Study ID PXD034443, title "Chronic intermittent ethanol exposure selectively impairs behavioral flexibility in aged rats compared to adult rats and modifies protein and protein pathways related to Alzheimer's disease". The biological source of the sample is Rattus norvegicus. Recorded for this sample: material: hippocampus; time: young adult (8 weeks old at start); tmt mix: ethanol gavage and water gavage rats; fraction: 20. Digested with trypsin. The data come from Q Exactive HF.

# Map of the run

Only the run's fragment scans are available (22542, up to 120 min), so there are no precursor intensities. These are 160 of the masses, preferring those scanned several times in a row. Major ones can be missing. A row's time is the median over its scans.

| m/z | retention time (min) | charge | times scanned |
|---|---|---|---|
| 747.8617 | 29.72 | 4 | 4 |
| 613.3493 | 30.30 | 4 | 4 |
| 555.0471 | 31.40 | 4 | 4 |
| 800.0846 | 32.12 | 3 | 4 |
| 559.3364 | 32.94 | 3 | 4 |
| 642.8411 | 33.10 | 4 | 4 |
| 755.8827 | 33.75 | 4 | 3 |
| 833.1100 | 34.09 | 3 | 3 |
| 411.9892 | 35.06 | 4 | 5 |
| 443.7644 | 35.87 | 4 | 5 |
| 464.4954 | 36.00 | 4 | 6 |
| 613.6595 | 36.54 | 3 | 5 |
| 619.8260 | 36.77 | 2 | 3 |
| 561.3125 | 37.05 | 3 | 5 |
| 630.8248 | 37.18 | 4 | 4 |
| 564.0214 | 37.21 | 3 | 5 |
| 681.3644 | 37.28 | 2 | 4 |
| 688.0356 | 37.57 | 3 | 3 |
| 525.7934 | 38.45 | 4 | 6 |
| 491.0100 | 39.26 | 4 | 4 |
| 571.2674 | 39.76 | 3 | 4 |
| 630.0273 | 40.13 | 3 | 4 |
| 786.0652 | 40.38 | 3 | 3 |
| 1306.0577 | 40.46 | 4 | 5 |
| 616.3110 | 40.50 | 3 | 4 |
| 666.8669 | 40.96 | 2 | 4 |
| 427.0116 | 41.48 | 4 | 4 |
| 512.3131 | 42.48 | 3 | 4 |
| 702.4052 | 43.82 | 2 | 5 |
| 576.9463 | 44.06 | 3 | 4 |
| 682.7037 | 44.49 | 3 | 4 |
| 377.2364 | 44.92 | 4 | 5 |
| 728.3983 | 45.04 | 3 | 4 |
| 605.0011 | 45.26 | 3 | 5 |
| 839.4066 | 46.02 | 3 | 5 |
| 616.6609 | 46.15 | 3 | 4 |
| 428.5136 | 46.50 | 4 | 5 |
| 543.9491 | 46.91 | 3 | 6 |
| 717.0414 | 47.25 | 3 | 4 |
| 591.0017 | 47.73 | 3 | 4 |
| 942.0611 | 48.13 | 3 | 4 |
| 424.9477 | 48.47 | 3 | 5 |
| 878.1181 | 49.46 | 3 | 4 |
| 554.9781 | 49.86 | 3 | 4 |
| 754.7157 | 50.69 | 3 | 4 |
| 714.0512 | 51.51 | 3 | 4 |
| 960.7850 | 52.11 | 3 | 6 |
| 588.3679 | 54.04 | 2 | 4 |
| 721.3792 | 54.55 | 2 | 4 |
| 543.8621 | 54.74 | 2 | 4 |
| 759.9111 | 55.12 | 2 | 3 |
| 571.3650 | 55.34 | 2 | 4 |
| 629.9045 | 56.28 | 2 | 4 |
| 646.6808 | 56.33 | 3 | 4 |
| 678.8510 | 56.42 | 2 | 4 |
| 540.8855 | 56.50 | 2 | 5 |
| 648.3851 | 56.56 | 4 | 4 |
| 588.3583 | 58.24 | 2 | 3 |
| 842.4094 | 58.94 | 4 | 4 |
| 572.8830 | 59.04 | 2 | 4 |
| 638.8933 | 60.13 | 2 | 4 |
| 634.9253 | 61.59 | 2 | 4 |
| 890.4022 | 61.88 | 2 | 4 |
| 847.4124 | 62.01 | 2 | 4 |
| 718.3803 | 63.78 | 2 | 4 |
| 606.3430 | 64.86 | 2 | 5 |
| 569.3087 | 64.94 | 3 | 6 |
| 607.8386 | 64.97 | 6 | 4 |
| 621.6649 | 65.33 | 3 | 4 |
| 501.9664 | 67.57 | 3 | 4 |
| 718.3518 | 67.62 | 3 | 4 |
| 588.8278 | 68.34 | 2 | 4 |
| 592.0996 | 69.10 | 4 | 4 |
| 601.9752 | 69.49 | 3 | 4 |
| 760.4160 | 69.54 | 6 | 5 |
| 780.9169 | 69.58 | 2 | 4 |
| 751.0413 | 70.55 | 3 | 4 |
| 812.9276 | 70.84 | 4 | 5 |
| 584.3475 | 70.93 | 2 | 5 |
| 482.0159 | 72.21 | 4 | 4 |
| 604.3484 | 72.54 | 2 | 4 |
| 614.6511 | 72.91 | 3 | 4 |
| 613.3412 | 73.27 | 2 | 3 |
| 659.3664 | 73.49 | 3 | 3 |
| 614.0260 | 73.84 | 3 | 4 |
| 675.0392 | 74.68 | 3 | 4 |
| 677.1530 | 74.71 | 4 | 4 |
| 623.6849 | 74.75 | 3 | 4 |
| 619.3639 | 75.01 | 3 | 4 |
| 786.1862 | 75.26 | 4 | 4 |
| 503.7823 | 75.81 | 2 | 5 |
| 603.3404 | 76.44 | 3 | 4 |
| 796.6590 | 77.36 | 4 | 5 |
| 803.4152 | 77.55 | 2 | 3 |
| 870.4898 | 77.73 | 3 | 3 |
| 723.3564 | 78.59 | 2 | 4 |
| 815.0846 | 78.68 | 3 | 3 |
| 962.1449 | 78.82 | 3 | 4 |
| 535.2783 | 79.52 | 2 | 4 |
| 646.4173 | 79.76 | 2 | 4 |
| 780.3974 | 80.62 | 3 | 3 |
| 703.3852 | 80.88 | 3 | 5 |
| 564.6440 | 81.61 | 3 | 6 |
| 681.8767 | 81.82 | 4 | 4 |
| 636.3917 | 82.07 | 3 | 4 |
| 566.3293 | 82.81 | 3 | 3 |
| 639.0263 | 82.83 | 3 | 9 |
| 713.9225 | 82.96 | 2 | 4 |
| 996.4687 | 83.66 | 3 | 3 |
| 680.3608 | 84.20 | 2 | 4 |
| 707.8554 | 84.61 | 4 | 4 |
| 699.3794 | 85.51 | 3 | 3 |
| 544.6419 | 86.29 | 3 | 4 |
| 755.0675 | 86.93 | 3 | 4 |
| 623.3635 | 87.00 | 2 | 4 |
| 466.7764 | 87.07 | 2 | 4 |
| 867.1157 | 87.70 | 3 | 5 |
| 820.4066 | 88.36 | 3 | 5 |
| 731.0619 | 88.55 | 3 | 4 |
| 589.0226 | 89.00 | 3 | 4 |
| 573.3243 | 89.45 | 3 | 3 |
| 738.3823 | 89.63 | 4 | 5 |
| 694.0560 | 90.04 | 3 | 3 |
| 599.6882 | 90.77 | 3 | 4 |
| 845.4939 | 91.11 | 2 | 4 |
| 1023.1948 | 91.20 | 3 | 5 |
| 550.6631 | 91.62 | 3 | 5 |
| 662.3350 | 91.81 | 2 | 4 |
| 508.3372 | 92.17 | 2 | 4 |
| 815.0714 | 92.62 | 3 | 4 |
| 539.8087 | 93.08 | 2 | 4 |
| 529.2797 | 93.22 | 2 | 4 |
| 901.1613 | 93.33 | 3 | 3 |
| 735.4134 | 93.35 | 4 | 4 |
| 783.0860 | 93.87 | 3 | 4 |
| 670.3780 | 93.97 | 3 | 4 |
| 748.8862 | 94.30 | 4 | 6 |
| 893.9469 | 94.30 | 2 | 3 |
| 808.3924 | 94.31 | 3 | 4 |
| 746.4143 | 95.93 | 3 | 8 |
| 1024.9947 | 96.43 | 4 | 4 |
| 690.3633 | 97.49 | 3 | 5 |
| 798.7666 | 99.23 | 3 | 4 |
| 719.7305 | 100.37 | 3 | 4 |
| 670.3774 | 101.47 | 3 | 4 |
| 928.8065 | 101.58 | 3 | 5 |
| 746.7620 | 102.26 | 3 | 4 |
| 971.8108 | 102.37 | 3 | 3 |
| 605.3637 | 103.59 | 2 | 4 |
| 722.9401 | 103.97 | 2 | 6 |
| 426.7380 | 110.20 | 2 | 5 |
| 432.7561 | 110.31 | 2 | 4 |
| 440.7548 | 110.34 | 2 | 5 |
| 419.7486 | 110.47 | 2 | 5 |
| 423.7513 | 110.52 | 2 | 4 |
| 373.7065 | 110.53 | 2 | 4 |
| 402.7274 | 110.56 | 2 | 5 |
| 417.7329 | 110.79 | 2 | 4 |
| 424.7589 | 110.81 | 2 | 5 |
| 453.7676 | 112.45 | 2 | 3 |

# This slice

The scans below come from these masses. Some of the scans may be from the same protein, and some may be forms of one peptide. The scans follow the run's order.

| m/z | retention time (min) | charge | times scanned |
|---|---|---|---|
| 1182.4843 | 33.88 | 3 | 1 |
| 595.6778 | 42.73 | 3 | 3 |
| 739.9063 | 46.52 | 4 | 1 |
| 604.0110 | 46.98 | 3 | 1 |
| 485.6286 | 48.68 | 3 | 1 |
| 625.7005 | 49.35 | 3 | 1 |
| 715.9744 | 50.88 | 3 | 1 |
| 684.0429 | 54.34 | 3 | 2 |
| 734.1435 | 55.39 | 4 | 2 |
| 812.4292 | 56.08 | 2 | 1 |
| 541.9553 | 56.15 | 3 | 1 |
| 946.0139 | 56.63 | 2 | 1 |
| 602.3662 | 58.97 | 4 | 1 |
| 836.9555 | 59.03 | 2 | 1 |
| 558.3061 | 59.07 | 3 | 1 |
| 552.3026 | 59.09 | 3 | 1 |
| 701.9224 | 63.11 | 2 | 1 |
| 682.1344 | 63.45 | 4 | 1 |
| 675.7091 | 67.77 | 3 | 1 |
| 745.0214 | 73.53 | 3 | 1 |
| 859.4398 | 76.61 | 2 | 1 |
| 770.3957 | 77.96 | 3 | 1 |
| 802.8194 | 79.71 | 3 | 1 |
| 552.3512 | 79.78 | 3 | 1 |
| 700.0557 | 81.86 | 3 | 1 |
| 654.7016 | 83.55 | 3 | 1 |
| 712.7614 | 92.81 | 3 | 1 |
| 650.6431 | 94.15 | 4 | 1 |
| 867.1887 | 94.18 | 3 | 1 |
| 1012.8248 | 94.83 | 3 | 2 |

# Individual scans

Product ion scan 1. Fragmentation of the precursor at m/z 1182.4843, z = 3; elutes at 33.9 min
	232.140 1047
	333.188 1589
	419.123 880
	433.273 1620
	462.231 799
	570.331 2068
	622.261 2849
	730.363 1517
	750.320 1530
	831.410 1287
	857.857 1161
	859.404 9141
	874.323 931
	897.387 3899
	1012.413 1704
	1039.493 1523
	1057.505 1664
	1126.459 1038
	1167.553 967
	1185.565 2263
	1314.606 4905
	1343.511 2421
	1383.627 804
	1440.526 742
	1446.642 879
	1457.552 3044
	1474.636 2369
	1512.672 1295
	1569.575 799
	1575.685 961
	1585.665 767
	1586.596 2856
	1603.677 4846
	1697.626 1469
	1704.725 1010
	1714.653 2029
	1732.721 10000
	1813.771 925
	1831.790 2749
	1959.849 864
Peak identities: 1732.721 -> b11, 859.404 -> b4, 1314.606 -> b8, 1603.677 -> b10, 897.387 -> y7, 1457.552 -> y12, 1586.596 -> y13, 622.261 -> y5, 1831.790 -> b12, 1343.511 -> y11, 1474.636 -> b9, 1185.565 -> b7, 570.331 -> b2, 1714.653 -> y14, 1012.413 -> y8, 1057.505 -> b6, 433.273 -> b1, 333.188 -> y3, 750.320 -> y6, 1039.493 -> b6-18, 730.363 -> b3, 1697.626 -> y14-17, 831.410 -> a4, 857.857 -> b11-18(2+), 232.140 -> y2, 1126.459 -> y9, 1704.725 -> a11, 1167.553 -> b7-18, 1575.685 -> a10, 1813.771 -> b12-18, 419.123 -> int(EC(cam)E), 1446.642 -> a9, 1959.849 -> b13, 462.231 -> y4, 1569.575 -> y13-17, 1585.665 -> b10-18, 1440.526 -> y12-17
Call: (tmtpro)-QHC(cam)EPTQEC(cam)EEVQENC(cam)GNDFQC(cam)ETGR
Probability correct: 0.99
From: Complement component C9 (C9, Q62930)

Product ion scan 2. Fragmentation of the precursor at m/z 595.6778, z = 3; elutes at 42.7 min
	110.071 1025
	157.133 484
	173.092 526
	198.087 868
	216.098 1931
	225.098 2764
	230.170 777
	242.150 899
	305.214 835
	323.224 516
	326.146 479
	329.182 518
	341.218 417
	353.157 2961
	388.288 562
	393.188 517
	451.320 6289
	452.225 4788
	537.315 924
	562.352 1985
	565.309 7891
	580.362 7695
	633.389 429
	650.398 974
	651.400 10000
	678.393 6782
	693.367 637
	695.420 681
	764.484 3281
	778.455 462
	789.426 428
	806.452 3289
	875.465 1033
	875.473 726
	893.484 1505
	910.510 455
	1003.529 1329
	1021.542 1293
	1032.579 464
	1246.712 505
Peak identities: 651.400 -> y3, 565.309 -> b5, 580.362 -> y2, 678.393 -> b6, 451.320 -> y1, 452.225 -> b4, 806.452 -> b7, 764.484 -> y4, 353.157 -> b3, 225.098 -> b2, 562.352 -> y2-18, 216.098 -> int(QS), 893.484 -> b8, 1003.529 -> b9-18, 1021.542 -> b9, 110.071 -> immonium H, 650.398 -> a6, 537.315 -> a5, 242.150 -> int(LQ), 198.087 -> int(QS-18), 305.214 -> cleaved tag, 875.473 -> b8-18, 329.182 -> int(LQS), 778.455 -> a7, 633.389 -> y3-18, 789.426 -> b7-17, 341.218 -> int(QVL)
Call: SHQVLLQSQLAEK(tmtpro)
Probability correct: 0.99
From: General vesicular transport factor p115 (Uso1, P41542)

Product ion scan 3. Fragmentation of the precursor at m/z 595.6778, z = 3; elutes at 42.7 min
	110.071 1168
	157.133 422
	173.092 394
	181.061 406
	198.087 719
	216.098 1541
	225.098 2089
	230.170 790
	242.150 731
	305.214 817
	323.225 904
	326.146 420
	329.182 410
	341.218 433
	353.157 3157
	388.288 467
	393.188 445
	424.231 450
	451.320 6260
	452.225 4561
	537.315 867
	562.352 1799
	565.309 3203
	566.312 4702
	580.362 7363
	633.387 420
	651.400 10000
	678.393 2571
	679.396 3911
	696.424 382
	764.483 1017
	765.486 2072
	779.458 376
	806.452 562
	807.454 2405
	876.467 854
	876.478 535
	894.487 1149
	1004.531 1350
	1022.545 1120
Same precursor as scan 2 and at about the same time. Recurring here: that scan's b4, b5, b6, b7, y1, y2, y3 and y4.
Peak identities: 651.400 -> y3, 580.362 -> y2, 451.320 -> y1, 452.225 -> b4, 565.309 -> b5, 353.157 -> b3, 678.393 -> b6, 225.098 -> b2, 562.352 -> y2-18, 216.098 -> int(QS), 110.071 -> immonium H, 764.483 -> y4, 537.315 -> a5, 305.214 -> cleaved tag, 242.150 -> int(LQ), 198.087 -> int(QS-18), 806.452 -> b7, 424.231 -> a4, 341.218 -> int(QVL), 633.387 -> y3-18, 329.182 -> int(LQS)
Call: SHQVLLQSQLAEK(tmtpro)
Probability correct: 0.99
From: General vesicular transport factor p115 (Uso1, P41542)

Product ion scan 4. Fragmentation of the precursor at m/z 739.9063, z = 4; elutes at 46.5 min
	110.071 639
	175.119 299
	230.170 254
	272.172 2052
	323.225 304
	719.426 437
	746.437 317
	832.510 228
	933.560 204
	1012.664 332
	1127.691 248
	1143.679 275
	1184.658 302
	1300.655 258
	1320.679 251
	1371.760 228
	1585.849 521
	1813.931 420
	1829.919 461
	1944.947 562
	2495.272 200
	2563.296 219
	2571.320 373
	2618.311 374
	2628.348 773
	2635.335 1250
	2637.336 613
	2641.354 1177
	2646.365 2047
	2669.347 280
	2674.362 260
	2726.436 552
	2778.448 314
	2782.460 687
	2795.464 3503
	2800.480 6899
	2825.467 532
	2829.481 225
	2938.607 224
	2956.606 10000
Peak identities: 2956.606 -> prec, 1944.947 -> b15, 1585.849 -> b12, 1829.919 -> b14, 1813.931 -> y10, 1012.664 -> y3, 746.437 -> b4, 1143.679 -> b8, 1127.691 -> y4, 1371.760 -> y6
Call: (tmtpro)-ELAQIAGRPTEDEDDK(tmtpro)EK(tmtpro)
Probability correct: 0.90
From: Protein phosphatase 1G (Ppm1g, F1LNI5)

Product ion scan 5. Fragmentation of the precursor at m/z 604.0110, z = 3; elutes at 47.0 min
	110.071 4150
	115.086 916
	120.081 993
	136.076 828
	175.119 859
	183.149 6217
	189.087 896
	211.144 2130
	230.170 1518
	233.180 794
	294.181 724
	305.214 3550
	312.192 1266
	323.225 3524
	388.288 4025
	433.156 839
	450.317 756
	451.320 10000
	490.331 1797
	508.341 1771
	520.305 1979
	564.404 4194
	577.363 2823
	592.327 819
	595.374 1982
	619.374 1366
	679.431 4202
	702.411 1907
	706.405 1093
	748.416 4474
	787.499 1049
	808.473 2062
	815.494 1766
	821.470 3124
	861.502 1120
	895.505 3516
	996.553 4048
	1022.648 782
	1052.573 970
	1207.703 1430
Peak identities: 451.320 -> y1, 748.416 -> b4, 305.214 -> cleaved tag, 821.470 -> y5, 577.363 -> y3-18, 595.374 -> y3, 520.305 -> b2, 490.331 -> y2-18, 508.341 -> y2, 619.374 -> b3, 861.502 -> b5, 706.405 -> y4-18
Call: (tmtpro)-NTVELQPESGK(tmtpro)
Probability correct: 0.99
From: Protein phosphatase 1G (Ppm1g, F1LNI5)

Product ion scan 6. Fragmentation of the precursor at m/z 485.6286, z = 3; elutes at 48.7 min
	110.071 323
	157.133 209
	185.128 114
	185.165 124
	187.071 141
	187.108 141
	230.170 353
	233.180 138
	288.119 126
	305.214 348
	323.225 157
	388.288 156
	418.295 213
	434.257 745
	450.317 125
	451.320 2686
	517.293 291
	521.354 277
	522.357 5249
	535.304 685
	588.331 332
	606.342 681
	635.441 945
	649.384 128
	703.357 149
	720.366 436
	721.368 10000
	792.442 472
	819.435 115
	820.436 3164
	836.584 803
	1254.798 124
Peak identities: 721.368 -> b4, 522.357 -> y2, 820.436 -> b5, 451.320 -> y1, 635.441 -> y3, 434.257 -> b1, 535.304 -> b2, 606.342 -> b3, 792.442 -> a5, 305.214 -> cleaved tag, 588.331 -> b3-18, 517.293 -> b2-18, 157.133 -> int(IA-28), 703.357 -> b4-18, 187.071 -> int(AD), 288.119 -> int(TAD), 185.128 -> int(IA)
Call: (tmtpro)-ETADVIAK(tmtpro)
Probability correct: 0.99
From: Trafficking protein particle complex subunit 3 (Trappc3, Q5U1Z2)

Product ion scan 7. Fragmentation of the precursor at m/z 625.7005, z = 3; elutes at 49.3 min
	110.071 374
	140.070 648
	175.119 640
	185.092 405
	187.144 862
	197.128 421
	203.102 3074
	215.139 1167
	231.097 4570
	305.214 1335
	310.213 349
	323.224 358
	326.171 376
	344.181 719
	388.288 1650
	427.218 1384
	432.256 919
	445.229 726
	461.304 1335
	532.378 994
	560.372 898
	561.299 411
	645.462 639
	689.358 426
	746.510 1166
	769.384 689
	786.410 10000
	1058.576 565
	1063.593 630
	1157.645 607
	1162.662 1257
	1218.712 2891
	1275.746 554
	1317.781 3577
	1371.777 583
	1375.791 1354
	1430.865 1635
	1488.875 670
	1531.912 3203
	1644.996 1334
Peak identities: 786.410 -> y7, 231.097 -> b2, 1317.781 -> y9, 1531.912 -> y11, 203.102 -> a2, 1218.712 -> y8, 1430.865 -> y10, 427.218 -> b4-18, 305.214 -> cleaved tag, 1644.996 -> y12, 215.139 -> int(IT), 746.510 -> int(TIVK(tmtpro)), 532.378 -> int(VK(tmtpro)), 432.256 -> y4, 187.144 -> int(IT-28), 445.229 -> b4, 344.181 -> b3, 769.384 -> y7-17, 175.119 -> y1, 645.462 -> int(IVK(tmtpro)), 689.358 -> y6, 197.128 -> int(IT-18), 561.299 -> y5, 326.171 -> b3-18
Call: TEITIVK(tmtpro)PQESGLR
Probability correct: 0.99
From: Septin-9 (Septin9, Q9QZR6)

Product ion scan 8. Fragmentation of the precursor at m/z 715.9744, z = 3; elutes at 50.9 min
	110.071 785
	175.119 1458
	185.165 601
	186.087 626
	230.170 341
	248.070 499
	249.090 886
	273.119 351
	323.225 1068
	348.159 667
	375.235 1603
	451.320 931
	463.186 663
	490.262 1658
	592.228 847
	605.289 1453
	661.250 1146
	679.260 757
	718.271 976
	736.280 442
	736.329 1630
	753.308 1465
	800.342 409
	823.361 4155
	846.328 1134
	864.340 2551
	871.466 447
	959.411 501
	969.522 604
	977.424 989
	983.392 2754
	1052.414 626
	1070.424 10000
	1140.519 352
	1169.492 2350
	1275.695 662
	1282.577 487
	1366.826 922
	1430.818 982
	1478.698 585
Peak identities: 1070.424 -> y9, 823.361 -> y7, 983.392 -> y8, 864.340 -> b8, 1169.492 -> y10, 490.262 -> y4, 736.329 -> y6, 375.235 -> y3, 175.119 -> y1, 605.289 -> y5, 661.250 -> b6-18, 846.328 -> b8-18, 977.424 -> b9, 718.271 -> b7-18, 249.090 -> b2, 592.228 -> b5, 679.260 -> b6, 348.159 -> b3, 463.186 -> b4, 1052.414 -> y9-18, 186.087 -> int(GQ), 959.411 -> b9-18, 248.070 -> int(SC(cam)), 1282.577 -> y11, 736.280 -> b7, 800.342 -> b8-64, 273.119 -> int(SGQ)
Call: M(ox)TVDESGQLVSC(cam)SMDDTVR
Probability correct: 0.99
From: WD repeat-containing protein 1 (Wdr1, Q5RKI0)

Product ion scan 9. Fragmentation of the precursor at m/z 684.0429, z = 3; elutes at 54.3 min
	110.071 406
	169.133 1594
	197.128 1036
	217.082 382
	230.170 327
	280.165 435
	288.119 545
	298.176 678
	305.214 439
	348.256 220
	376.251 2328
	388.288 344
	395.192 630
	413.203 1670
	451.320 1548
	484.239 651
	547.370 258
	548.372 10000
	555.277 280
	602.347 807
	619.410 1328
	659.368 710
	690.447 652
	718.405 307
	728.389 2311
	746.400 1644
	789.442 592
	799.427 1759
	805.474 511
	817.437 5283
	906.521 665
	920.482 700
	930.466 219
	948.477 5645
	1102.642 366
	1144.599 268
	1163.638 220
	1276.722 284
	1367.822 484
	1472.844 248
Peak identities: 548.372 -> y2, 948.477 -> b7, 817.437 -> b6, 376.251 -> b1, 728.389 -> b5-18, 799.427 -> b6-18, 413.203 -> int(PVTD), 746.400 -> b5, 169.133 -> int(PV-28), 451.320 -> y1, 619.410 -> y3, 197.128 -> int(PV), 602.347 -> b3, 659.368 -> b4, 920.482 -> a7, 298.176 -> int(PVT), 906.521 -> y6, 690.447 -> y4, 484.239 -> int(PVTDA), 789.442 -> a6, 288.119 -> int(TDA), 805.474 -> y5, 305.214 -> cleaved tag, 280.165 -> int(PVT-18), 217.082 -> int(TD), 1102.642 -> y8, 718.405 -> a5, 555.277 -> int(PVTDAA), 1144.599 -> b9, 348.256 -> a1, 930.466 -> b7-18
Call: (tmtpro)-APEGSAMPVTDAAPK(tmtpro)
Probability correct: 0.99
From: Septin-9 (Septin9, Q9QZR6)

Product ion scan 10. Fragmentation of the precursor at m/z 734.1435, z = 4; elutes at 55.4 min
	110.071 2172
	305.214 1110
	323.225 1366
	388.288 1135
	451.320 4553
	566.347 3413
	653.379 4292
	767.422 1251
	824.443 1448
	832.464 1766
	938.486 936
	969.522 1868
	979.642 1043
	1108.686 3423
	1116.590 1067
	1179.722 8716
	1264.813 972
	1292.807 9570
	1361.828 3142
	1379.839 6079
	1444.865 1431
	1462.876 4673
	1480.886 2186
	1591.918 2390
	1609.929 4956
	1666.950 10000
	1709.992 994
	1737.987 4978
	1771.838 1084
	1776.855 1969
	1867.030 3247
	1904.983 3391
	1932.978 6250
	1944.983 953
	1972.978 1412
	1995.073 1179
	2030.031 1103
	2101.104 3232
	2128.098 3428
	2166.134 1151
Peak identities: 1666.950 -> b10, 1292.807 -> b6, 1179.722 -> b5, 1379.839 -> b7, 1737.987 -> b11, 1609.929 -> b9, 1462.876 -> b8-18, 451.320 -> y1, 653.379 -> y3, 1108.686 -> b4, 566.347 -> y2, 1867.030 -> b12, 1361.828 -> b7-18, 1591.918 -> b9-18, 1480.886 -> b8, 824.443 -> y5, 767.422 -> y4, 305.214 -> cleaved tag, 979.642 -> b3, 1709.992 -> a11, 1264.813 -> a6, 938.486 -> y6
Call: (tmtpro)-K(tmtpro)LEEALSTEGAEENGNSDK(tmtpro)
Probability correct: 0.99
From: Protein phosphatase 1G (Ppm1g, F1LNI5)

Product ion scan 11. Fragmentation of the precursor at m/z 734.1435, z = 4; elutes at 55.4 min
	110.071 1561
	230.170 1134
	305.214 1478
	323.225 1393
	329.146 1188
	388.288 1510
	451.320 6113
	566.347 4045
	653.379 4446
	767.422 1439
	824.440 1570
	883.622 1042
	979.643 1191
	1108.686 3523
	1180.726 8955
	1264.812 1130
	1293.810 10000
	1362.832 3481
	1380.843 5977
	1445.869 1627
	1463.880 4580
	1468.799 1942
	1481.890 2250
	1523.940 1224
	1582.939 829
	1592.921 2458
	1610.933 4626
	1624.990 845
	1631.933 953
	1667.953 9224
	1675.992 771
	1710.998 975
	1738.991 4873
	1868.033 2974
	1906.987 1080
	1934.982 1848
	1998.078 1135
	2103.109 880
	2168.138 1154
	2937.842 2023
The same precursor as scan 10 and at about the same time. Recurring here: that scan's b3, b4, y1, y2, y3, y4 and y5.
Peak identities: 451.320 -> y1, 653.379 -> y3, 566.347 -> y2, 1108.686 -> b4, 824.440 -> y5, 305.214 -> cleaved tag, 767.422 -> y4, 979.643 -> b3
Call: (tmtpro)-K(tmtpro)LEEALSTEGAEENGNSDK(tmtpro)
Probability correct: 0.90
From: Protein phosphatase 1G (Ppm1g, F1LNI5)

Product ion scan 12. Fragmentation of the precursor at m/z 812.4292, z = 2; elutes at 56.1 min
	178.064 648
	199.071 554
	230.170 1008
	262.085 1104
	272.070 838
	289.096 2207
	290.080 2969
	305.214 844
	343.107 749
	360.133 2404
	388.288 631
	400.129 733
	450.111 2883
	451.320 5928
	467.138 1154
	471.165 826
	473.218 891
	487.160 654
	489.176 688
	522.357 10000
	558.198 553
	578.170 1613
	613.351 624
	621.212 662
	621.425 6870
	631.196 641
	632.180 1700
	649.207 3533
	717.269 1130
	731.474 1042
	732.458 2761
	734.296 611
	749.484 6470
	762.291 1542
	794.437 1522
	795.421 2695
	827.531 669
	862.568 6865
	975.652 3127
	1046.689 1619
Peak identities: 522.357 -> y2, 621.425 -> y3, 862.568 -> y5, 749.484 -> y4, 451.320 -> y1, 649.207 -> b5, 975.652 -> y6, 290.080 -> b2, 450.111 -> b3, 732.458 -> y4-17, 360.133 -> int(C(cam)QA), 289.096 -> int(C(cam)Q), 632.180 -> b5-17, 1046.689 -> y7, 578.170 -> b4, 762.291 -> b6, 262.085 -> a2, 731.474 -> y4-18, 473.218 -> int(C(cam)QAL), 305.214 -> cleaved tag, 272.070 -> b2-18, 489.176 -> int(EC(cam)QA), 621.212 -> a5, 631.196 -> b5-18, 734.296 -> a6
Call: C(cam)EC(cam)QALLQVAK(tmtpro)
Probability correct: 0.99
From: cGMP-dependent 3',5'-cyclic phosphodiesterase (Pde2a, Q01062)

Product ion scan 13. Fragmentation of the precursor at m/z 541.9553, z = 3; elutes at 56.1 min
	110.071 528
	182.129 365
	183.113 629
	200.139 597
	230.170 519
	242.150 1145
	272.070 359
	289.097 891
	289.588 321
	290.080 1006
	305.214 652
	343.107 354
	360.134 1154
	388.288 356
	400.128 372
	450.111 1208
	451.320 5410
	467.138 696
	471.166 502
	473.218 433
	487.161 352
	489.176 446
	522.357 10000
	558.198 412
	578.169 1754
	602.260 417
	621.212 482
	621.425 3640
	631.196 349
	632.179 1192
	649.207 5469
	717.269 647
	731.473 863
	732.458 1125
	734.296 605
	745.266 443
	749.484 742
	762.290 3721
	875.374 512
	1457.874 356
The same neutral mass as scan 12, in a different charge state and at about the same time. The peaks in common include that scan's b3, b4, b5, b6, y1, y2, y3 and y4.
Peak identities: 522.357 -> y2, 649.207 -> b5, 451.320 -> y1, 762.290 -> b6, 621.425 -> y3, 578.169 -> b4, 450.111 -> b3, 632.179 -> b5-17, 360.134 -> int(C(cam)QA), 242.150 -> int(LQ), 732.458 -> y4-17, 290.080 -> b2, 289.097 -> int(C(cam)Q), 731.473 -> y4-18, 749.484 -> y4, 305.214 -> cleaved tag, 734.296 -> a6, 875.374 -> b7, 621.212 -> a5, 489.176 -> int(EC(cam)QA), 745.266 -> b6-17, 473.218 -> int(C(cam)QAL), 272.070 -> b2-18, 631.196 -> b5-18
Call: C(cam)EC(cam)QALLQVAK(tmtpro)
Probability correct: 0.99
From: cGMP-dependent 3',5'-cyclic phosphodiesterase (Pde2a, Q01062)

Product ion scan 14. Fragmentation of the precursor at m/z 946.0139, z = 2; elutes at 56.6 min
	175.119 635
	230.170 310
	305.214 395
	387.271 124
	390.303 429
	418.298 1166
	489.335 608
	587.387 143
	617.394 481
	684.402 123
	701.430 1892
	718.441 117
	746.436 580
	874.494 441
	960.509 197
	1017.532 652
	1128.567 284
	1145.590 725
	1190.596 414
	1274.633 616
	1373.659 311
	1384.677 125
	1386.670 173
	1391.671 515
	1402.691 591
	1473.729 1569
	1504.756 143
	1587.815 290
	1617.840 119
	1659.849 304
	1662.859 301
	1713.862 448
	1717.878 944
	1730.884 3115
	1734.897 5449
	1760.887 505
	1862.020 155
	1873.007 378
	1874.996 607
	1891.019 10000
Peak identities: 1891.019 -> prec, 701.430 -> y6, 1473.729 -> y14, 418.298 -> b1, 1145.590 -> y11, 1017.532 -> y10, 175.119 -> y1, 1274.633 -> y12, 489.335 -> b2, 1402.691 -> y13, 746.436 -> b4, 1391.671 -> b11, 617.394 -> b3, 874.494 -> b5, 390.303 -> a1, 1190.596 -> b9, 305.214 -> cleaved tag, 1373.659 -> b11-18, 1128.567 -> y11-17, 960.509 -> y9, 587.387 -> y5, 1504.756 -> b12, 1384.677 -> y13-18, 387.271 -> y3, 684.402 -> y6-17, 1617.840 -> b13, 718.441 -> a4
Call: (tmtpro)-LAQEQGGSDNSLLVR
Probability correct: 0.99
From: Vacuolar protein sorting-associated protein 51 homolog (Vps51, A6HZC7)

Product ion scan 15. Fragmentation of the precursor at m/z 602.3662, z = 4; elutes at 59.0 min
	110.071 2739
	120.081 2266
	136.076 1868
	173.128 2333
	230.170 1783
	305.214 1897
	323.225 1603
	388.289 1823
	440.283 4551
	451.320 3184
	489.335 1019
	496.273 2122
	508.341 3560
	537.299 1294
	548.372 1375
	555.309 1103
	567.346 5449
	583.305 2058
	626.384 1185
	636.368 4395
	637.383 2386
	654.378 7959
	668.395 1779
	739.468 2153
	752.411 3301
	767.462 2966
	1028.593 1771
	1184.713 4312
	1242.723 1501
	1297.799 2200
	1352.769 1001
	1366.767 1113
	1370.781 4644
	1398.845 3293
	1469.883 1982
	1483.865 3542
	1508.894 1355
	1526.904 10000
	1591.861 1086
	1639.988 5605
Peak identities: 1526.904 -> y9, 654.378 -> b3, 1639.988 -> y10, 567.346 -> b2, 636.368 -> b3-18, 1184.713 -> y5, 508.341 -> y2, 752.411 -> y4, 1398.845 -> y7, 451.320 -> y1, 767.462 -> b4, 637.383 -> y3, 1297.799 -> y6, 739.468 -> a4, 1469.883 -> y8, 305.214 -> cleaved tag, 136.076 -> immonium Y, 668.395 -> y13(3+), 1508.894 -> y9-18, 626.384 -> a3
Call: (tmtpro)-VYSILGATLK(tmtpro)DEGK(tmtpro)
Probability correct: 0.99
From: WD repeat-containing protein 1 (Wdr1, Q5RKI0)

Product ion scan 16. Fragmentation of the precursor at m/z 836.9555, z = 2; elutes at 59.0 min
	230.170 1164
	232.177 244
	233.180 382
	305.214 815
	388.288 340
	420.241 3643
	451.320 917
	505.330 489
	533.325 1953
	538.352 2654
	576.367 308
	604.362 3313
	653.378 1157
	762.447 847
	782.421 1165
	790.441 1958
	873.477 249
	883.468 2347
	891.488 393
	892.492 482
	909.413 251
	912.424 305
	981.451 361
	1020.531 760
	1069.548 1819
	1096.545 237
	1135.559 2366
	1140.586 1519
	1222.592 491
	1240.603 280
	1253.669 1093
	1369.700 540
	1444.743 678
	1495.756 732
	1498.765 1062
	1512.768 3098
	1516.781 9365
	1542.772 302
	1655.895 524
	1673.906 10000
Peak identities: 420.241 -> b1, 604.362 -> b3, 538.352 -> y2, 1135.559 -> b7, 883.468 -> y5, 790.441 -> b4, 533.325 -> b2, 1069.548 -> y6, 1140.586 -> y7, 782.421 -> y4, 653.378 -> y3, 1253.669 -> y8, 451.320 -> y1, 762.447 -> a4, 305.214 -> cleaved tag, 1020.531 -> b6, 1222.592 -> b8, 505.330 -> a2, 891.488 -> b5, 576.367 -> a3, 873.477 -> b5-18
Call: (tmtpro)-DIAWTEDSK(tmtpro)
Probability correct: 0.99
From: WD repeat-containing protein 1 (Wdr1, Q5RKI0)

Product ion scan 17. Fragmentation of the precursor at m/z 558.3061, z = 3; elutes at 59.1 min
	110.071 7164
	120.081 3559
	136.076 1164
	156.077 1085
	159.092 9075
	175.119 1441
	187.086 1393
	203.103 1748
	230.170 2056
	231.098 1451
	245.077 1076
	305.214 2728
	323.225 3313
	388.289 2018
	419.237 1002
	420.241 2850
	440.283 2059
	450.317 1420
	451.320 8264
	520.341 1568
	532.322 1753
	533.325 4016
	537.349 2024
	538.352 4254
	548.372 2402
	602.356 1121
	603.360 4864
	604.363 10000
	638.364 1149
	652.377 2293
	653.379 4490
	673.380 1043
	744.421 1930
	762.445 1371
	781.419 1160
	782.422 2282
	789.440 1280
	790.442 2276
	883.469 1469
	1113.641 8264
Same neutral mass as scan 16, in a different charge state and at about the same time. Shared peaks include that scan's b2, b3, b4, y1, y2, y3, y4 and y5.
Peak identities: 604.363 -> b3, 159.092 -> immonium W, 451.320 -> y1, 653.379 -> y3, 538.352 -> y2, 533.325 -> b2, 420.241 -> b1, 305.214 -> cleaved tag, 782.422 -> y4, 790.442 -> b4, 203.103 -> int(TE-28), 520.341 -> y2-18, 883.469 -> y5, 231.098 -> int(TE), 762.445 -> a4, 245.077 -> int(ED)
Call: (tmtpro)-DIAWTEDSK(tmtpro)
Probability correct: 0.99
From: WD repeat-containing protein 1 (Wdr1, Q5RKI0)

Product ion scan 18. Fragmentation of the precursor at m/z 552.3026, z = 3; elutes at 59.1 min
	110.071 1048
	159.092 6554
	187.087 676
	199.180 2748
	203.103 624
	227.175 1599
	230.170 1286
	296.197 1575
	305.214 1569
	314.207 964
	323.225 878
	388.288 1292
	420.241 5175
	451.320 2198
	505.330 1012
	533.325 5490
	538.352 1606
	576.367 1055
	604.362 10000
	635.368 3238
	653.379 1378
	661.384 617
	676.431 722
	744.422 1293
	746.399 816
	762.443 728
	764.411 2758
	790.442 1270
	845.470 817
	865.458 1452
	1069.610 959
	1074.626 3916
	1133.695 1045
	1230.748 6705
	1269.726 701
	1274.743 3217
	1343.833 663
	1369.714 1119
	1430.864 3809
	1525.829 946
Against scan 16, the neutral mass is about 18.01 Da lighter. The peaks in common include that scan's b1, b2, b3, b4, y1, y2 and y3. Shifted by that mass: scan 16's y4 to 764.411, y5 to 865.458.
Peak identities: 604.362 -> b3, 159.092 -> immonium W, 533.325 -> b2, 420.241 -> b1, 635.368 -> y3-18, 764.411 -> y4, 451.320 -> y1, 538.352 -> y2, 305.214 -> cleaved tag, 865.458 -> y5, 653.379 -> y3, 790.442 -> b4, 576.367 -> a3, 505.330 -> a2, 746.399 -> y4-18, 762.443 -> a4
Call: (tmtpro)-DIAWTE(-h2o)DSK(tmtpro)
Probability correct: 0.75
Could also be: (tmtpro)-DIAWTED(-h2o)SK(tmtpro) (0.10)
From: WD repeat-containing protein 1 (Wdr1, Q5RKI0)

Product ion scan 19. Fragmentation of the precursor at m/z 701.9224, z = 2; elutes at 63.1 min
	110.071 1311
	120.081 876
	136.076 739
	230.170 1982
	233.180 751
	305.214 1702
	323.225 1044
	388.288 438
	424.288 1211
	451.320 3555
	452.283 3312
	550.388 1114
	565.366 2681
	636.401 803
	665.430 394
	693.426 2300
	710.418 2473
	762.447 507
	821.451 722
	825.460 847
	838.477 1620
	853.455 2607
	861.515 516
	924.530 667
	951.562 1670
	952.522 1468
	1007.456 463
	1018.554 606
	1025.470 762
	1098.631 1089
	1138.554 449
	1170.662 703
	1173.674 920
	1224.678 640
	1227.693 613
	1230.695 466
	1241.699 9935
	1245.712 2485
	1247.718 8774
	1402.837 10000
Peak identities: 1402.837 -> prec, 451.320 -> y1, 452.283 -> b1, 565.366 -> b2, 305.214 -> cleaved tag, 951.562 -> y6, 838.477 -> y5, 952.522 -> b6, 424.288 -> a1, 120.081 -> immonium F, 636.401 -> b3, 821.451 -> y5-17, 924.530 -> a6
Call: (tmtpro)-FLAMNAK(tmtpro)
Probability correct: 0.25
From: Uroplakin 3B like 1 (Upk3bl1, D3ZXT5), if the peptide is right

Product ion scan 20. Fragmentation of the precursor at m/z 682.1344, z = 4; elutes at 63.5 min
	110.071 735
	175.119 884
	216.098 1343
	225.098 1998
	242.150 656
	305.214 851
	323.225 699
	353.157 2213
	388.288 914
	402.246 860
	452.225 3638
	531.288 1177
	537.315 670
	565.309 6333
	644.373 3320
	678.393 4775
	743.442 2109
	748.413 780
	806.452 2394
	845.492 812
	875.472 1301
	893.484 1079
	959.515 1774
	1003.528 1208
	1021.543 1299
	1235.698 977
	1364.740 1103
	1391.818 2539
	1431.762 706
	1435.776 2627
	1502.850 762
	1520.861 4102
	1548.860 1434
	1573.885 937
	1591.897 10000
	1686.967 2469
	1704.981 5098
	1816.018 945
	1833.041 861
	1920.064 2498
Compared with scan 2, the neutral mass is about 940.50 Da heavier. Shared peaks include that scan's b2, b3, b4, b5, b6, b7, b8 and b9. Shifted by that mass: that scan's y1 to 1391.818 (y9 here), y2 to 1520.861 (y10 here), y3 to 1591.897 (y11 here), y4 to 1704.981 (y12 here).
Peak identities: 1591.897 -> y11, 565.309 -> b5, 1704.981 -> y12, 678.393 -> b6, 1520.861 -> y10, 452.225 -> b4, 644.373 -> y5, 1391.818 -> y9, 1920.064 -> y14, 1686.967 -> y12-18, 806.452 -> b7, 353.157 -> b3, 743.442 -> y6, 225.098 -> b2, 959.515 -> y8, 216.098 -> int(QS), 875.472 -> b8-18, 1021.543 -> b9, 1003.528 -> b9-18, 531.288 -> y4, 893.484 -> b8, 1816.018 -> y13-17, 1573.885 -> y11-18, 175.119 -> y1, 1833.041 -> y13, 402.246 -> y3, 305.214 -> cleaved tag, 748.413 -> int(AEK(tmtpro)D), 1502.850 -> y10-18, 110.071 -> immonium H, 537.315 -> a5, 242.150 -> int(LQ)
Call: SHQVLLQSQLAEK(tmtpro)DTVIENLR
Probability correct: 0.99
From: General vesicular transport factor p115 (Uso1, P41542)

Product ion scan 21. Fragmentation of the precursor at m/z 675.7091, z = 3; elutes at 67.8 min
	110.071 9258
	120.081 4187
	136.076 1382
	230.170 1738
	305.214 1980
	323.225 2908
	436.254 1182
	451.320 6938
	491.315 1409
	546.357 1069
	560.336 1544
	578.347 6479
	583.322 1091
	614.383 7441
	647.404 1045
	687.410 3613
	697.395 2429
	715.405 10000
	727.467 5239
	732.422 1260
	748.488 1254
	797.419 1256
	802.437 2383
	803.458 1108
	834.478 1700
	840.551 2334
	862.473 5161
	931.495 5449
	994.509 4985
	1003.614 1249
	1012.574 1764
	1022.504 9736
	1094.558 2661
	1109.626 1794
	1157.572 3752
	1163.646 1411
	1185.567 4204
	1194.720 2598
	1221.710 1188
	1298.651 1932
Peak identities: 715.405 -> b4, 1022.504 -> b6, 110.071 -> immonium H, 614.383 -> y2, 451.320 -> y1, 578.347 -> b3, 727.467 -> y3, 862.473 -> b5, 994.509 -> a6, 1185.567 -> b7, 120.081 -> immonium F, 1157.572 -> a7, 687.410 -> a4, 697.395 -> b4-18, 840.551 -> y4, 305.214 -> cleaved tag, 1298.651 -> b8, 834.478 -> a5, 560.336 -> b3-18, 1163.646 -> y6, 491.315 -> b2, 136.076 -> immonium Y, 1003.614 -> y5
Call: (tmtpro)-SVSHFC(cam)YLLYK(tmtpro)
Probability correct: 0.99
From: cGMP-dependent 3',5'-cyclic phosphodiesterase (Pde2a, Q01062)

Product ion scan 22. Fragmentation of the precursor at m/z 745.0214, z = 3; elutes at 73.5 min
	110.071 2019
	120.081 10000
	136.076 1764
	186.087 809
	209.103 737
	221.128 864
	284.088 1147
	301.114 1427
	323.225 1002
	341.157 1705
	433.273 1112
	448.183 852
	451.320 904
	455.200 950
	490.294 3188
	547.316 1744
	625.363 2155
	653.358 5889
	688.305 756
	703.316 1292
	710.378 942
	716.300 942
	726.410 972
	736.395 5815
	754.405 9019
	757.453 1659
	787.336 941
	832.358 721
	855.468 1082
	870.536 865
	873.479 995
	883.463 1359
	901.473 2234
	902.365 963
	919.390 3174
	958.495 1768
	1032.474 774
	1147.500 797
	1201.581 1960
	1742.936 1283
Peak identities: 120.081 -> immonium F, 754.405 -> b5, 653.358 -> b4, 736.395 -> b5-18, 490.294 -> b3, 919.390 -> y8, 901.473 -> b6, 625.363 -> a4, 110.071 -> immonium H, 1201.581 -> b9, 958.495 -> b7, 136.076 -> immonium Y, 341.157 -> y3, 301.114 -> int(GQD), 883.463 -> b6-18, 703.316 -> y6, 433.273 -> b2, 873.479 -> a6, 726.410 -> a5, 902.365 -> y8-17, 455.200 -> y4, 448.183 -> int(FGQD), 186.087 -> y2-18, 1147.500 -> y10, 1032.474 -> y9, 209.103 -> int(HA), 832.358 -> y7
Call: (tmtpro)-GAGYTFGQDISETFNHAN
Probability correct: 0.99
From: Serine/threonine-protein phosphatase 2A catalytic subunit alpha isoform (Ppp2ca, P63331) (or a close relative)

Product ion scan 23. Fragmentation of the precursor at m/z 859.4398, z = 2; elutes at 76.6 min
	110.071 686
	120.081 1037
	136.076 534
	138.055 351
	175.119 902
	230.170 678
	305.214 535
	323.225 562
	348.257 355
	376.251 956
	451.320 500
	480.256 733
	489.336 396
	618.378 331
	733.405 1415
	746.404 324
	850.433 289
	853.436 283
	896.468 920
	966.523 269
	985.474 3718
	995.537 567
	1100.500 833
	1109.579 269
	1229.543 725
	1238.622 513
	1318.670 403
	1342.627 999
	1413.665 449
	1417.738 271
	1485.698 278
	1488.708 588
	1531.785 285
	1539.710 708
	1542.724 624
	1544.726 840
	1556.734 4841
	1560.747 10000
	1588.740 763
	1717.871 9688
Peak identities: 1717.871 -> prec, 985.474 -> y8, 733.405 -> b4, 120.081 -> immonium F, 1342.627 -> y11, 376.251 -> b1, 896.468 -> b5, 175.119 -> y1, 1100.500 -> y9, 480.256 -> y4, 1229.543 -> y10, 995.537 -> b6, 305.214 -> cleaved tag, 136.076 -> immonium Y, 1238.622 -> b8, 489.336 -> b2, 348.257 -> a1, 618.378 -> b3, 850.433 -> prec-18(2+), 1109.579 -> b7
Call: (tmtpro)-AIEDYVNEFSAR
Probability correct: 0.99
From: Complement component C9 (C9, Q62930)

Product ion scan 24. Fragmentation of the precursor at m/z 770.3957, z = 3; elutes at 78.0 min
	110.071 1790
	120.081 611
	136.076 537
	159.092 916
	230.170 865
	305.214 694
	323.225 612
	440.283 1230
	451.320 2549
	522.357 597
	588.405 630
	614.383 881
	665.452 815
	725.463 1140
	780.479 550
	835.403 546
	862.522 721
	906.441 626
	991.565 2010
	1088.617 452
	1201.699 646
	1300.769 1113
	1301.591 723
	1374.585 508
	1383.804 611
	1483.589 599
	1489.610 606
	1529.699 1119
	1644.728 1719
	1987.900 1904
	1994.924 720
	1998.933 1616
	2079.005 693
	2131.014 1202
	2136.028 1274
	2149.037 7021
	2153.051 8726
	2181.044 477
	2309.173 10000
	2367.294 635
Peak identities: 2309.173 -> prec, 451.320 -> y1, 991.565 -> y6-17, 1644.728 -> b12, 1529.699 -> b11, 665.452 -> y3, 1301.591 -> b9, 305.214 -> cleaved tag, 906.441 -> b6, 780.479 -> y4, 835.403 -> b5
Call: (tmtpro)-C(cam)GNQAAIMELDDTLK(tmtpro) with a sodium ion in place of a proton (+21.982 Da); the site is not settled
Probability correct: 0.40
From: Serine/threonine-protein phosphatase 2A catalytic subunit alpha isoform (Ppp2ca, P63331) (or a close relative), if the peptide is right

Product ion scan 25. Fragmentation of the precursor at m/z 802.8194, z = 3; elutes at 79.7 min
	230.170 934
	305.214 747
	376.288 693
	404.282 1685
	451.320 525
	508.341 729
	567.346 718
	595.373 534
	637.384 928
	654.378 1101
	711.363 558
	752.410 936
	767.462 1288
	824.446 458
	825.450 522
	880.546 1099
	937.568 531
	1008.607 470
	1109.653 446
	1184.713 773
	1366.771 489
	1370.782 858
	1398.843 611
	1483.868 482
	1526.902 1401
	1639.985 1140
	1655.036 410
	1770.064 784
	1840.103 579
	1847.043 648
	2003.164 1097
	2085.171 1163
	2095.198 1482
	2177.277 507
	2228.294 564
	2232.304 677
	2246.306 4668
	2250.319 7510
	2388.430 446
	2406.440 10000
The same neutral mass as scan 15, at another charge, but 21 min later. Shared peaks include that scan's y1, y2, y3, y4, y5, y7, y9 and y10.
Peak identities: 2406.440 -> prec, 404.282 -> b1, 1526.902 -> y9, 767.462 -> b4, 1639.985 -> y10, 654.378 -> b3, 880.546 -> b5, 2003.164 -> y13, 752.410 -> y4, 637.384 -> y3, 1770.064 -> b11, 1184.713 -> y5, 305.214 -> cleaved tag, 508.341 -> y2, 567.346 -> b2, 376.288 -> a1, 1398.843 -> y7, 1840.103 -> y12, 937.568 -> b6, 451.320 -> y1, 1008.607 -> b7, 1109.653 -> b8, 1655.036 -> b10
Call: (tmtpro)-VYSILGATLK(tmtpro)DEGK(tmtpro)
Probability correct: 0.99
From: WD repeat-containing protein 1 (Wdr1, Q5RKI0)

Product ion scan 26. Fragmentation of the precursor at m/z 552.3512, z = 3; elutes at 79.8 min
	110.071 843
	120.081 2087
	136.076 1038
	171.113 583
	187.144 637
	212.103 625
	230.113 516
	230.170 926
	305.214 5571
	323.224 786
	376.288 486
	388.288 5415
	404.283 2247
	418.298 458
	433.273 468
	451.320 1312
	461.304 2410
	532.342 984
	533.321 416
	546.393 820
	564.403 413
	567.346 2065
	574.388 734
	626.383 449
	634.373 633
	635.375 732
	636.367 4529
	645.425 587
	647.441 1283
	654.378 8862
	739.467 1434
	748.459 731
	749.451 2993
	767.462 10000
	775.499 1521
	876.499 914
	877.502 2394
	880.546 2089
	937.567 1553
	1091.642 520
Compared with scan 15, this peptide measures about 751.40 Da lighter. Recurring here: that scan's b2, b3, b4 and y1. Shifted by that mass: scan 15's y7 to 647.441 (y3 here), y9 to 775.499 (y5 here).
Peak identities: 767.462 -> b4, 654.378 -> b3, 305.214 -> cleaved tag, 636.367 -> b3-18, 749.451 -> b4-18, 404.283 -> b1, 880.546 -> b5, 567.346 -> b2, 937.567 -> b6, 775.499 -> y5, 739.467 -> a4, 451.320 -> y1, 647.441 -> y3, 136.076 -> immonium Y, 546.393 -> y2-18, 212.103 -> int(GAT(-h2o)), 171.113 -> int(LG), 1091.642 -> b8, 376.288 -> a1, 626.383 -> y9(2+), 564.403 -> y2
Call: (tmtpro)-VYSILGAT(-h2o)LK(tmtpro)
Probability correct: 0.90
From: WD repeat-containing protein 1 (Wdr1, Q5RKI0)

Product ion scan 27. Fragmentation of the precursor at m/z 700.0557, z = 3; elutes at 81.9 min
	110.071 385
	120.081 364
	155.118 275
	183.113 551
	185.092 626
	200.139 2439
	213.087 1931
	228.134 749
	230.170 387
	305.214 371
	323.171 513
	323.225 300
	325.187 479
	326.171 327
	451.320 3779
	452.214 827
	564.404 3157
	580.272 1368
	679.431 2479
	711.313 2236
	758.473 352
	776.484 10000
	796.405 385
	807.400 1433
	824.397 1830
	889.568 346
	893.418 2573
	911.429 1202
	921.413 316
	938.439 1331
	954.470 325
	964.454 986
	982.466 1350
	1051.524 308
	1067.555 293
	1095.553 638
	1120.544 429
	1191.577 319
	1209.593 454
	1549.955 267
Peak identities: 776.484 -> y4, 451.320 -> y1, 564.404 -> y2, 679.431 -> y3, 200.139 -> a2, 711.313 -> int(PPQEQM), 213.087 -> int(PD), 807.400 -> b7, 580.272 -> int(PPQEQ), 938.439 -> b8, 452.214 -> int(PPQE), 228.134 -> b2, 185.092 -> int(PD-28), 323.171 -> int(PPQ), 325.187 -> b3, 1209.593 -> b11, 1120.544 -> b10-18, 305.214 -> cleaved tag, 758.473 -> y4-18, 889.568 -> y5, 326.171 -> int(LPD), 1191.577 -> b11-18, 921.413 -> b8-17, 1051.524 -> b9
Call: NLPPQEQMISALPDIK(tmtpro)
Probability correct: 0.99
From: Protein phosphatase 1G (Ppm1g, F1LNI5)

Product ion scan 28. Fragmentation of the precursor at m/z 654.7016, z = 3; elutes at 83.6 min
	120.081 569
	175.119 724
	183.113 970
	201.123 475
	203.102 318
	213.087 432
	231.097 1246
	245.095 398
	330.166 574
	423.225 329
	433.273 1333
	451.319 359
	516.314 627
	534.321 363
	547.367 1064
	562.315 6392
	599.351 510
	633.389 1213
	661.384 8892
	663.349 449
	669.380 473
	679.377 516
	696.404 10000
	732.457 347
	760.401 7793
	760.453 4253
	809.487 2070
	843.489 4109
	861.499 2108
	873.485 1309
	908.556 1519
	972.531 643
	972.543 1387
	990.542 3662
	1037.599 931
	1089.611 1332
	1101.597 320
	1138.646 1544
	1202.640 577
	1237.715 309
Peak identities: 696.404 -> y6-64, 661.384 -> b3, 760.401 -> y6, 562.315 -> b2, 760.453 -> b4, 843.489 -> b5-18, 990.542 -> b6, 861.499 -> b5, 809.487 -> y7-64, 1138.646 -> y10-64, 908.556 -> y8-64, 433.273 -> b1, 1089.611 -> b7, 873.485 -> y7, 231.097 -> int(TE), 633.389 -> a3, 183.113 -> int(VT-18), 1037.599 -> y9-64, 175.119 -> y1, 972.531 -> b6-18, 516.314 -> y4, 1202.640 -> y10, 330.166 -> int(VTE), 599.351 -> y5-64, 201.123 -> int(VT), 663.349 -> y5, 213.087 -> int(TE-18), 245.095 -> int(PM(ox)), 534.321 -> a2, 732.457 -> a4, 1101.597 -> y9, 203.102 -> int(TE-28), 1237.715 -> y11-64
Call: (tmtpro)-QEVVTEVIPM(ox)LEVR
Probability correct: 0.99
From: Syntaxin-binding protein 5 (Stxbp5, Q9WU70)

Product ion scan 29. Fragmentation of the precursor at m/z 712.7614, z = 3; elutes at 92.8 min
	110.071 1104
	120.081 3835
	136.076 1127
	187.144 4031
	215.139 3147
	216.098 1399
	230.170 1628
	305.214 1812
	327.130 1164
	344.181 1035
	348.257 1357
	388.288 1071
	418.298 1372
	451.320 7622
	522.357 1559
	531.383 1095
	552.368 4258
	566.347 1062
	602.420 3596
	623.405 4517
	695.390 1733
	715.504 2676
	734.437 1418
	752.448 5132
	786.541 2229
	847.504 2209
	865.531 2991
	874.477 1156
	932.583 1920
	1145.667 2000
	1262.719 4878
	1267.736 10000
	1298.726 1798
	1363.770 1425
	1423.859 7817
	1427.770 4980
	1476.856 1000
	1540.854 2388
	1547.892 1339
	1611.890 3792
Peak identities: 451.320 -> y1, 847.504 -> b5, 1145.667 -> b8, 305.214 -> cleaved tag, 1298.726 -> b10-17, 522.357 -> y2
Call: (tmtpro)-VLLC(cam)GLQGLGAEVAK(tmtpro)
Probability correct: 0.90
From: Ubiquitin-like modifier activating enzyme 7 (Uba7, A0A8I6G652)

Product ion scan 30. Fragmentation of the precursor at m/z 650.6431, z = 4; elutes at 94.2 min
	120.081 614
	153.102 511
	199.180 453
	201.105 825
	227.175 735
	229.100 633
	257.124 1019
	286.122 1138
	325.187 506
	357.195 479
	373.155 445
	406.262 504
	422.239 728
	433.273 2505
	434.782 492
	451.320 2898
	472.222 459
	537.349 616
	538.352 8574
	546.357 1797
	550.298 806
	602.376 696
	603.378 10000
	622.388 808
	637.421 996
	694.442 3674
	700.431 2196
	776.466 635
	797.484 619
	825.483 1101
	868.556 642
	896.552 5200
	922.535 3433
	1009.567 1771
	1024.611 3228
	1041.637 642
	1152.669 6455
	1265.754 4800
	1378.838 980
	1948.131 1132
Peak identities: 603.378 -> b3, 538.352 -> y2, 1152.669 -> b8, 896.552 -> b6, 1265.754 -> b9, 694.442 -> y4, 922.535 -> y6, 1024.611 -> b7, 451.320 -> y1, 433.273 -> b1, 700.431 -> b4, 546.357 -> b2, 1009.567 -> y7, 286.122 -> int(PMG), 825.483 -> y5, 257.124 -> int(QQ), 637.421 -> y3, 1378.838 -> b10, 201.105 -> int(PM-28), 550.298 -> int(PPVQQ), 227.175 -> int(II), 422.239 -> int(PPVQ), 868.556 -> a6, 229.100 -> int(PM), 797.484 -> b5, 325.187 -> int(PVQ), 472.222 -> int(PMGVS), 199.180 -> int(II-28), 373.155 -> int(SPMG)
Call: (tmtpro)-QLGPPVQQIILVSPMGVSK(tmtpro)
Probability correct: 0.99
From: General vesicular transport factor p115 (Uso1, P41542)

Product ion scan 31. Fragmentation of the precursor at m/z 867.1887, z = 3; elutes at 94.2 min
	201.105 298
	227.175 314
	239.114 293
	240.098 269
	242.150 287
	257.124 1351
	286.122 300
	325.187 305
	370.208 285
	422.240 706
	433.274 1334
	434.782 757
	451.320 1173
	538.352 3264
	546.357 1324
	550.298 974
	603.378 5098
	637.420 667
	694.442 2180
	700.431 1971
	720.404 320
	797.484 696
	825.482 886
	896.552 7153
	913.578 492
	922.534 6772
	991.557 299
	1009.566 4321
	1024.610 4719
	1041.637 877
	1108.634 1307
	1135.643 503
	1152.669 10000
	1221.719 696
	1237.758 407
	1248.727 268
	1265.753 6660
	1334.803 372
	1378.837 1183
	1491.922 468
The same neutral mass as scan 30, in a different charge state and at about the same time. The peaks in common include that scan's b10, y1, y2, y3, y4, y5, y6 and y7.
Peak identities: 1152.669 -> b8, 896.552 -> b6, 922.534 -> y6, 1265.753 -> b9, 603.378 -> b3, 1024.610 -> b7, 1009.566 -> y7, 538.352 -> y2, 694.442 -> y4, 700.431 -> b4, 257.124 -> int(QQ), 433.274 -> b1, 546.357 -> b2, 1108.634 -> y8, 1378.837 -> b10, 451.320 -> y1, 550.298 -> int(PPVQQ), 825.482 -> y5, 422.240 -> int(PPVQ), 797.484 -> b5, 1221.719 -> y9, 637.420 -> y3, 1135.643 -> b8-17, 1491.922 -> b11, 1237.758 -> a9, 1334.803 -> y10, 227.175 -> int(II), 325.187 -> int(PVQ), 286.122 -> int(PMG), 991.557 -> y7-18, 242.150 -> int(QI), 370.208 -> int(QQI), 1248.727 -> b9-17
Call: (tmtpro)-QLGPPVQQIILVSPMGVSK(tmtpro)
Probability correct: 0.99
From: General vesicular transport factor p115 (Uso1, P41542)

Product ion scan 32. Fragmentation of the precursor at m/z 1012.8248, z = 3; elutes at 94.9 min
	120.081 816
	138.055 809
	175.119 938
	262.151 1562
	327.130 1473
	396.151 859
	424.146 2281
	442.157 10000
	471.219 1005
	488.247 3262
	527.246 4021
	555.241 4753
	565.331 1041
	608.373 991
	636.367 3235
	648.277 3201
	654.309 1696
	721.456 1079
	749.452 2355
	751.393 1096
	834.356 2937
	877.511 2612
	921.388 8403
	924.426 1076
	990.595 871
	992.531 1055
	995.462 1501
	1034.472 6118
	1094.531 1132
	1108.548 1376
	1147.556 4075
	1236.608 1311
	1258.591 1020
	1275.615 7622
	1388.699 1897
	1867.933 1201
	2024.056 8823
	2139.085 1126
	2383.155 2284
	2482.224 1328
Peak identities: 921.388 -> y7, 1275.615 -> y10, 1034.472 -> y8, 1147.556 -> y9, 488.247 -> y4, 648.277 -> y5, 834.356 -> y6, 1388.699 -> y11, 262.151 -> y2, 1258.591 -> y10-17, 471.219 -> y4-17, 175.119 -> y1
Call: (tmtpro)-QN(-nh3)TDIVDEDPYAIQIISWC(cam)PESR
Probability correct: 0.25
Could also be: (tmtpro)-Q(-nh3)NTDIVDEDPYAIQIISWC(cam)PESR (0.10)
From: Syntaxin-binding protein 5 (Stxbp5, Q9WU70), if the peptide is right

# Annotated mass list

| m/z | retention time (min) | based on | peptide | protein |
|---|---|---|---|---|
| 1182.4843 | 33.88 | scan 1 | (tmtpro)-QHC(cam)EPTQEC(cam)EEVQENC(cam)GNDFQC(cam)ETGR | C9 |
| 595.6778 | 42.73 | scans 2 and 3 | SHQVLLQSQLAEK(tmtpro) | Uso1 |
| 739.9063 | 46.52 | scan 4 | (tmtpro)-ELAQIAGRPTEDEDDK(tmtpro)EK(tmtpro) | Ppm1g |
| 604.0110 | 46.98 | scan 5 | (tmtpro)-NTVELQPESGK(tmtpro) | Ppm1g |
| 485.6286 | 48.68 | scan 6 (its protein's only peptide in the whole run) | (tmtpro)-ETADVIAK(tmtpro) | Trappc3 (rests on one peptide) |
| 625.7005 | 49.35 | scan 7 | TEITIVK(tmtpro)PQESGLR | Septin9 |
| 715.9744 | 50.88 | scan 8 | M(ox)TVDESGQLVSC(cam)SMDDTVR | Wdr1 |
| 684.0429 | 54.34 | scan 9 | (tmtpro)-APEGSAMPVTDAAPK(tmtpro) | Septin9 |
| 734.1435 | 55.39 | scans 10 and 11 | (tmtpro)-K(tmtpro)LEEALSTEGAEENGNSDK(tmtpro) | Ppm1g |
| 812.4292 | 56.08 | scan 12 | C(cam)EC(cam)QALLQVAK(tmtpro) | Pde2a |
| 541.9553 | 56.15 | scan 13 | C(cam)EC(cam)QALLQVAK(tmtpro) | Pde2a |
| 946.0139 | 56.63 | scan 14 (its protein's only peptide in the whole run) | (tmtpro)-LAQEQGGSDNSLLVR | Vps51 (rests on one peptide) |
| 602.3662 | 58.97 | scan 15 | (tmtpro)-VYSILGATLK(tmtpro)DEGK(tmtpro) | Wdr1 |
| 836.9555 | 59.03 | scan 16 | (tmtpro)-DIAWTEDSK(tmtpro) | Wdr1 |
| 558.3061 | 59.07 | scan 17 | (tmtpro)-DIAWTEDSK(tmtpro) | Wdr1 |
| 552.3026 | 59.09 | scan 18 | (tmtpro)-DIAWTE(-h2o)DSK(tmtpro) (site uncertain) | Wdr1 |
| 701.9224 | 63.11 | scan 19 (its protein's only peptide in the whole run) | (tmtpro)-FLAMNAK(tmtpro) (only a guess) | Upk3bl1, if the peptide is right (rests on one peptide) |
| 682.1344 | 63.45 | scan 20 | SHQVLLQSQLAEK(tmtpro)DTVIENLR | Uso1 |
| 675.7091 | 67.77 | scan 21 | (tmtpro)-SVSHFC(cam)YLLYK(tmtpro) | Pde2a |
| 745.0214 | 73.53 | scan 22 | (tmtpro)-GAGYTFGQDISETFNHAN | Ppp2ca (or a close relative) |
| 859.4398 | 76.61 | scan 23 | (tmtpro)-AIEDYVNEFSAR | C9 |
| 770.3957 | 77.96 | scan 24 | (tmtpro)-C(cam)GNQAAIMELDDTLK(tmtpro) and a sodium ion in place of a proton (+21.982 Da), position not fixed by the fragments (only a guess) | Ppp2ca (or a close relative), if the peptide is right |
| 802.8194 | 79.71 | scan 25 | (tmtpro)-VYSILGATLK(tmtpro)DEGK(tmtpro) | Wdr1 |
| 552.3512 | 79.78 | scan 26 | (tmtpro)-VYSILGAT(-h2o)LK(tmtpro) | Wdr1 |
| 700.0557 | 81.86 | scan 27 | NLPPQEQMISALPDIK(tmtpro) | Ppm1g |
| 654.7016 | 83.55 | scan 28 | (tmtpro)-QEVVTEVIPM(ox)LEVR | Stxbp5 |
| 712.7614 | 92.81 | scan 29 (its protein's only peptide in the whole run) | (tmtpro)-VLLC(cam)GLQGLGAEVAK(tmtpro) | Uba7 (rests on one peptide) |
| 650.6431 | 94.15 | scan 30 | (tmtpro)-QLGPPVQQIILVSPMGVSK(tmtpro) | Uso1 |
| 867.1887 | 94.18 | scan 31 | (tmtpro)-QLGPPVQQIILVSPMGVSK(tmtpro) | Uso1 |
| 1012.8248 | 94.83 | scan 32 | (tmtpro)-QN(-nh3)TDIVDEDPYAIQIISWC(cam)PESR (only a guess) | Stxbp5, if the peptide is right |

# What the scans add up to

- Scans 1 and 23: 2 peptides of Complement component C9 (C9, Q62930). These scans cover residues 84-109 and 506-517 of its 554 residues.
- Scans 2, 3, 20, 30 and 31: 3 peptides of General vesicular transport factor p115 (Uso1, P41542). These scans cover residues 152-170 and 744-764 of its 959 residues.
- Scans 4, 5, 10, 11 and 27: 4 peptides of Protein phosphatase 1G (Ppm1g, F1LNI5). These scans cover residues 113-130, 407-422, 506-516 and 518-536 of its 542 residues.
- Scans 7 and 9: 2 peptides of Septin-9 (Septin9, Q9QZR6). These scans cover residues 133-146 and 155-169 of its 564 residues.
- Scans 8, 15, 16, 17, 18, 25 and 26: 4 peptides of WD repeat-containing protein 1 (Wdr1, Q5RKI0). These scans cover residues 107-115, 371-389 and 471-484 of its 606 residues.
- Scans 12, 13 and 21: 2 peptides of cGMP-dependent 3',5'-cyclic phosphodiesterase (Pde2a, Q01062). These scans cover residues 379-389 and 651-661 of its 928 residues.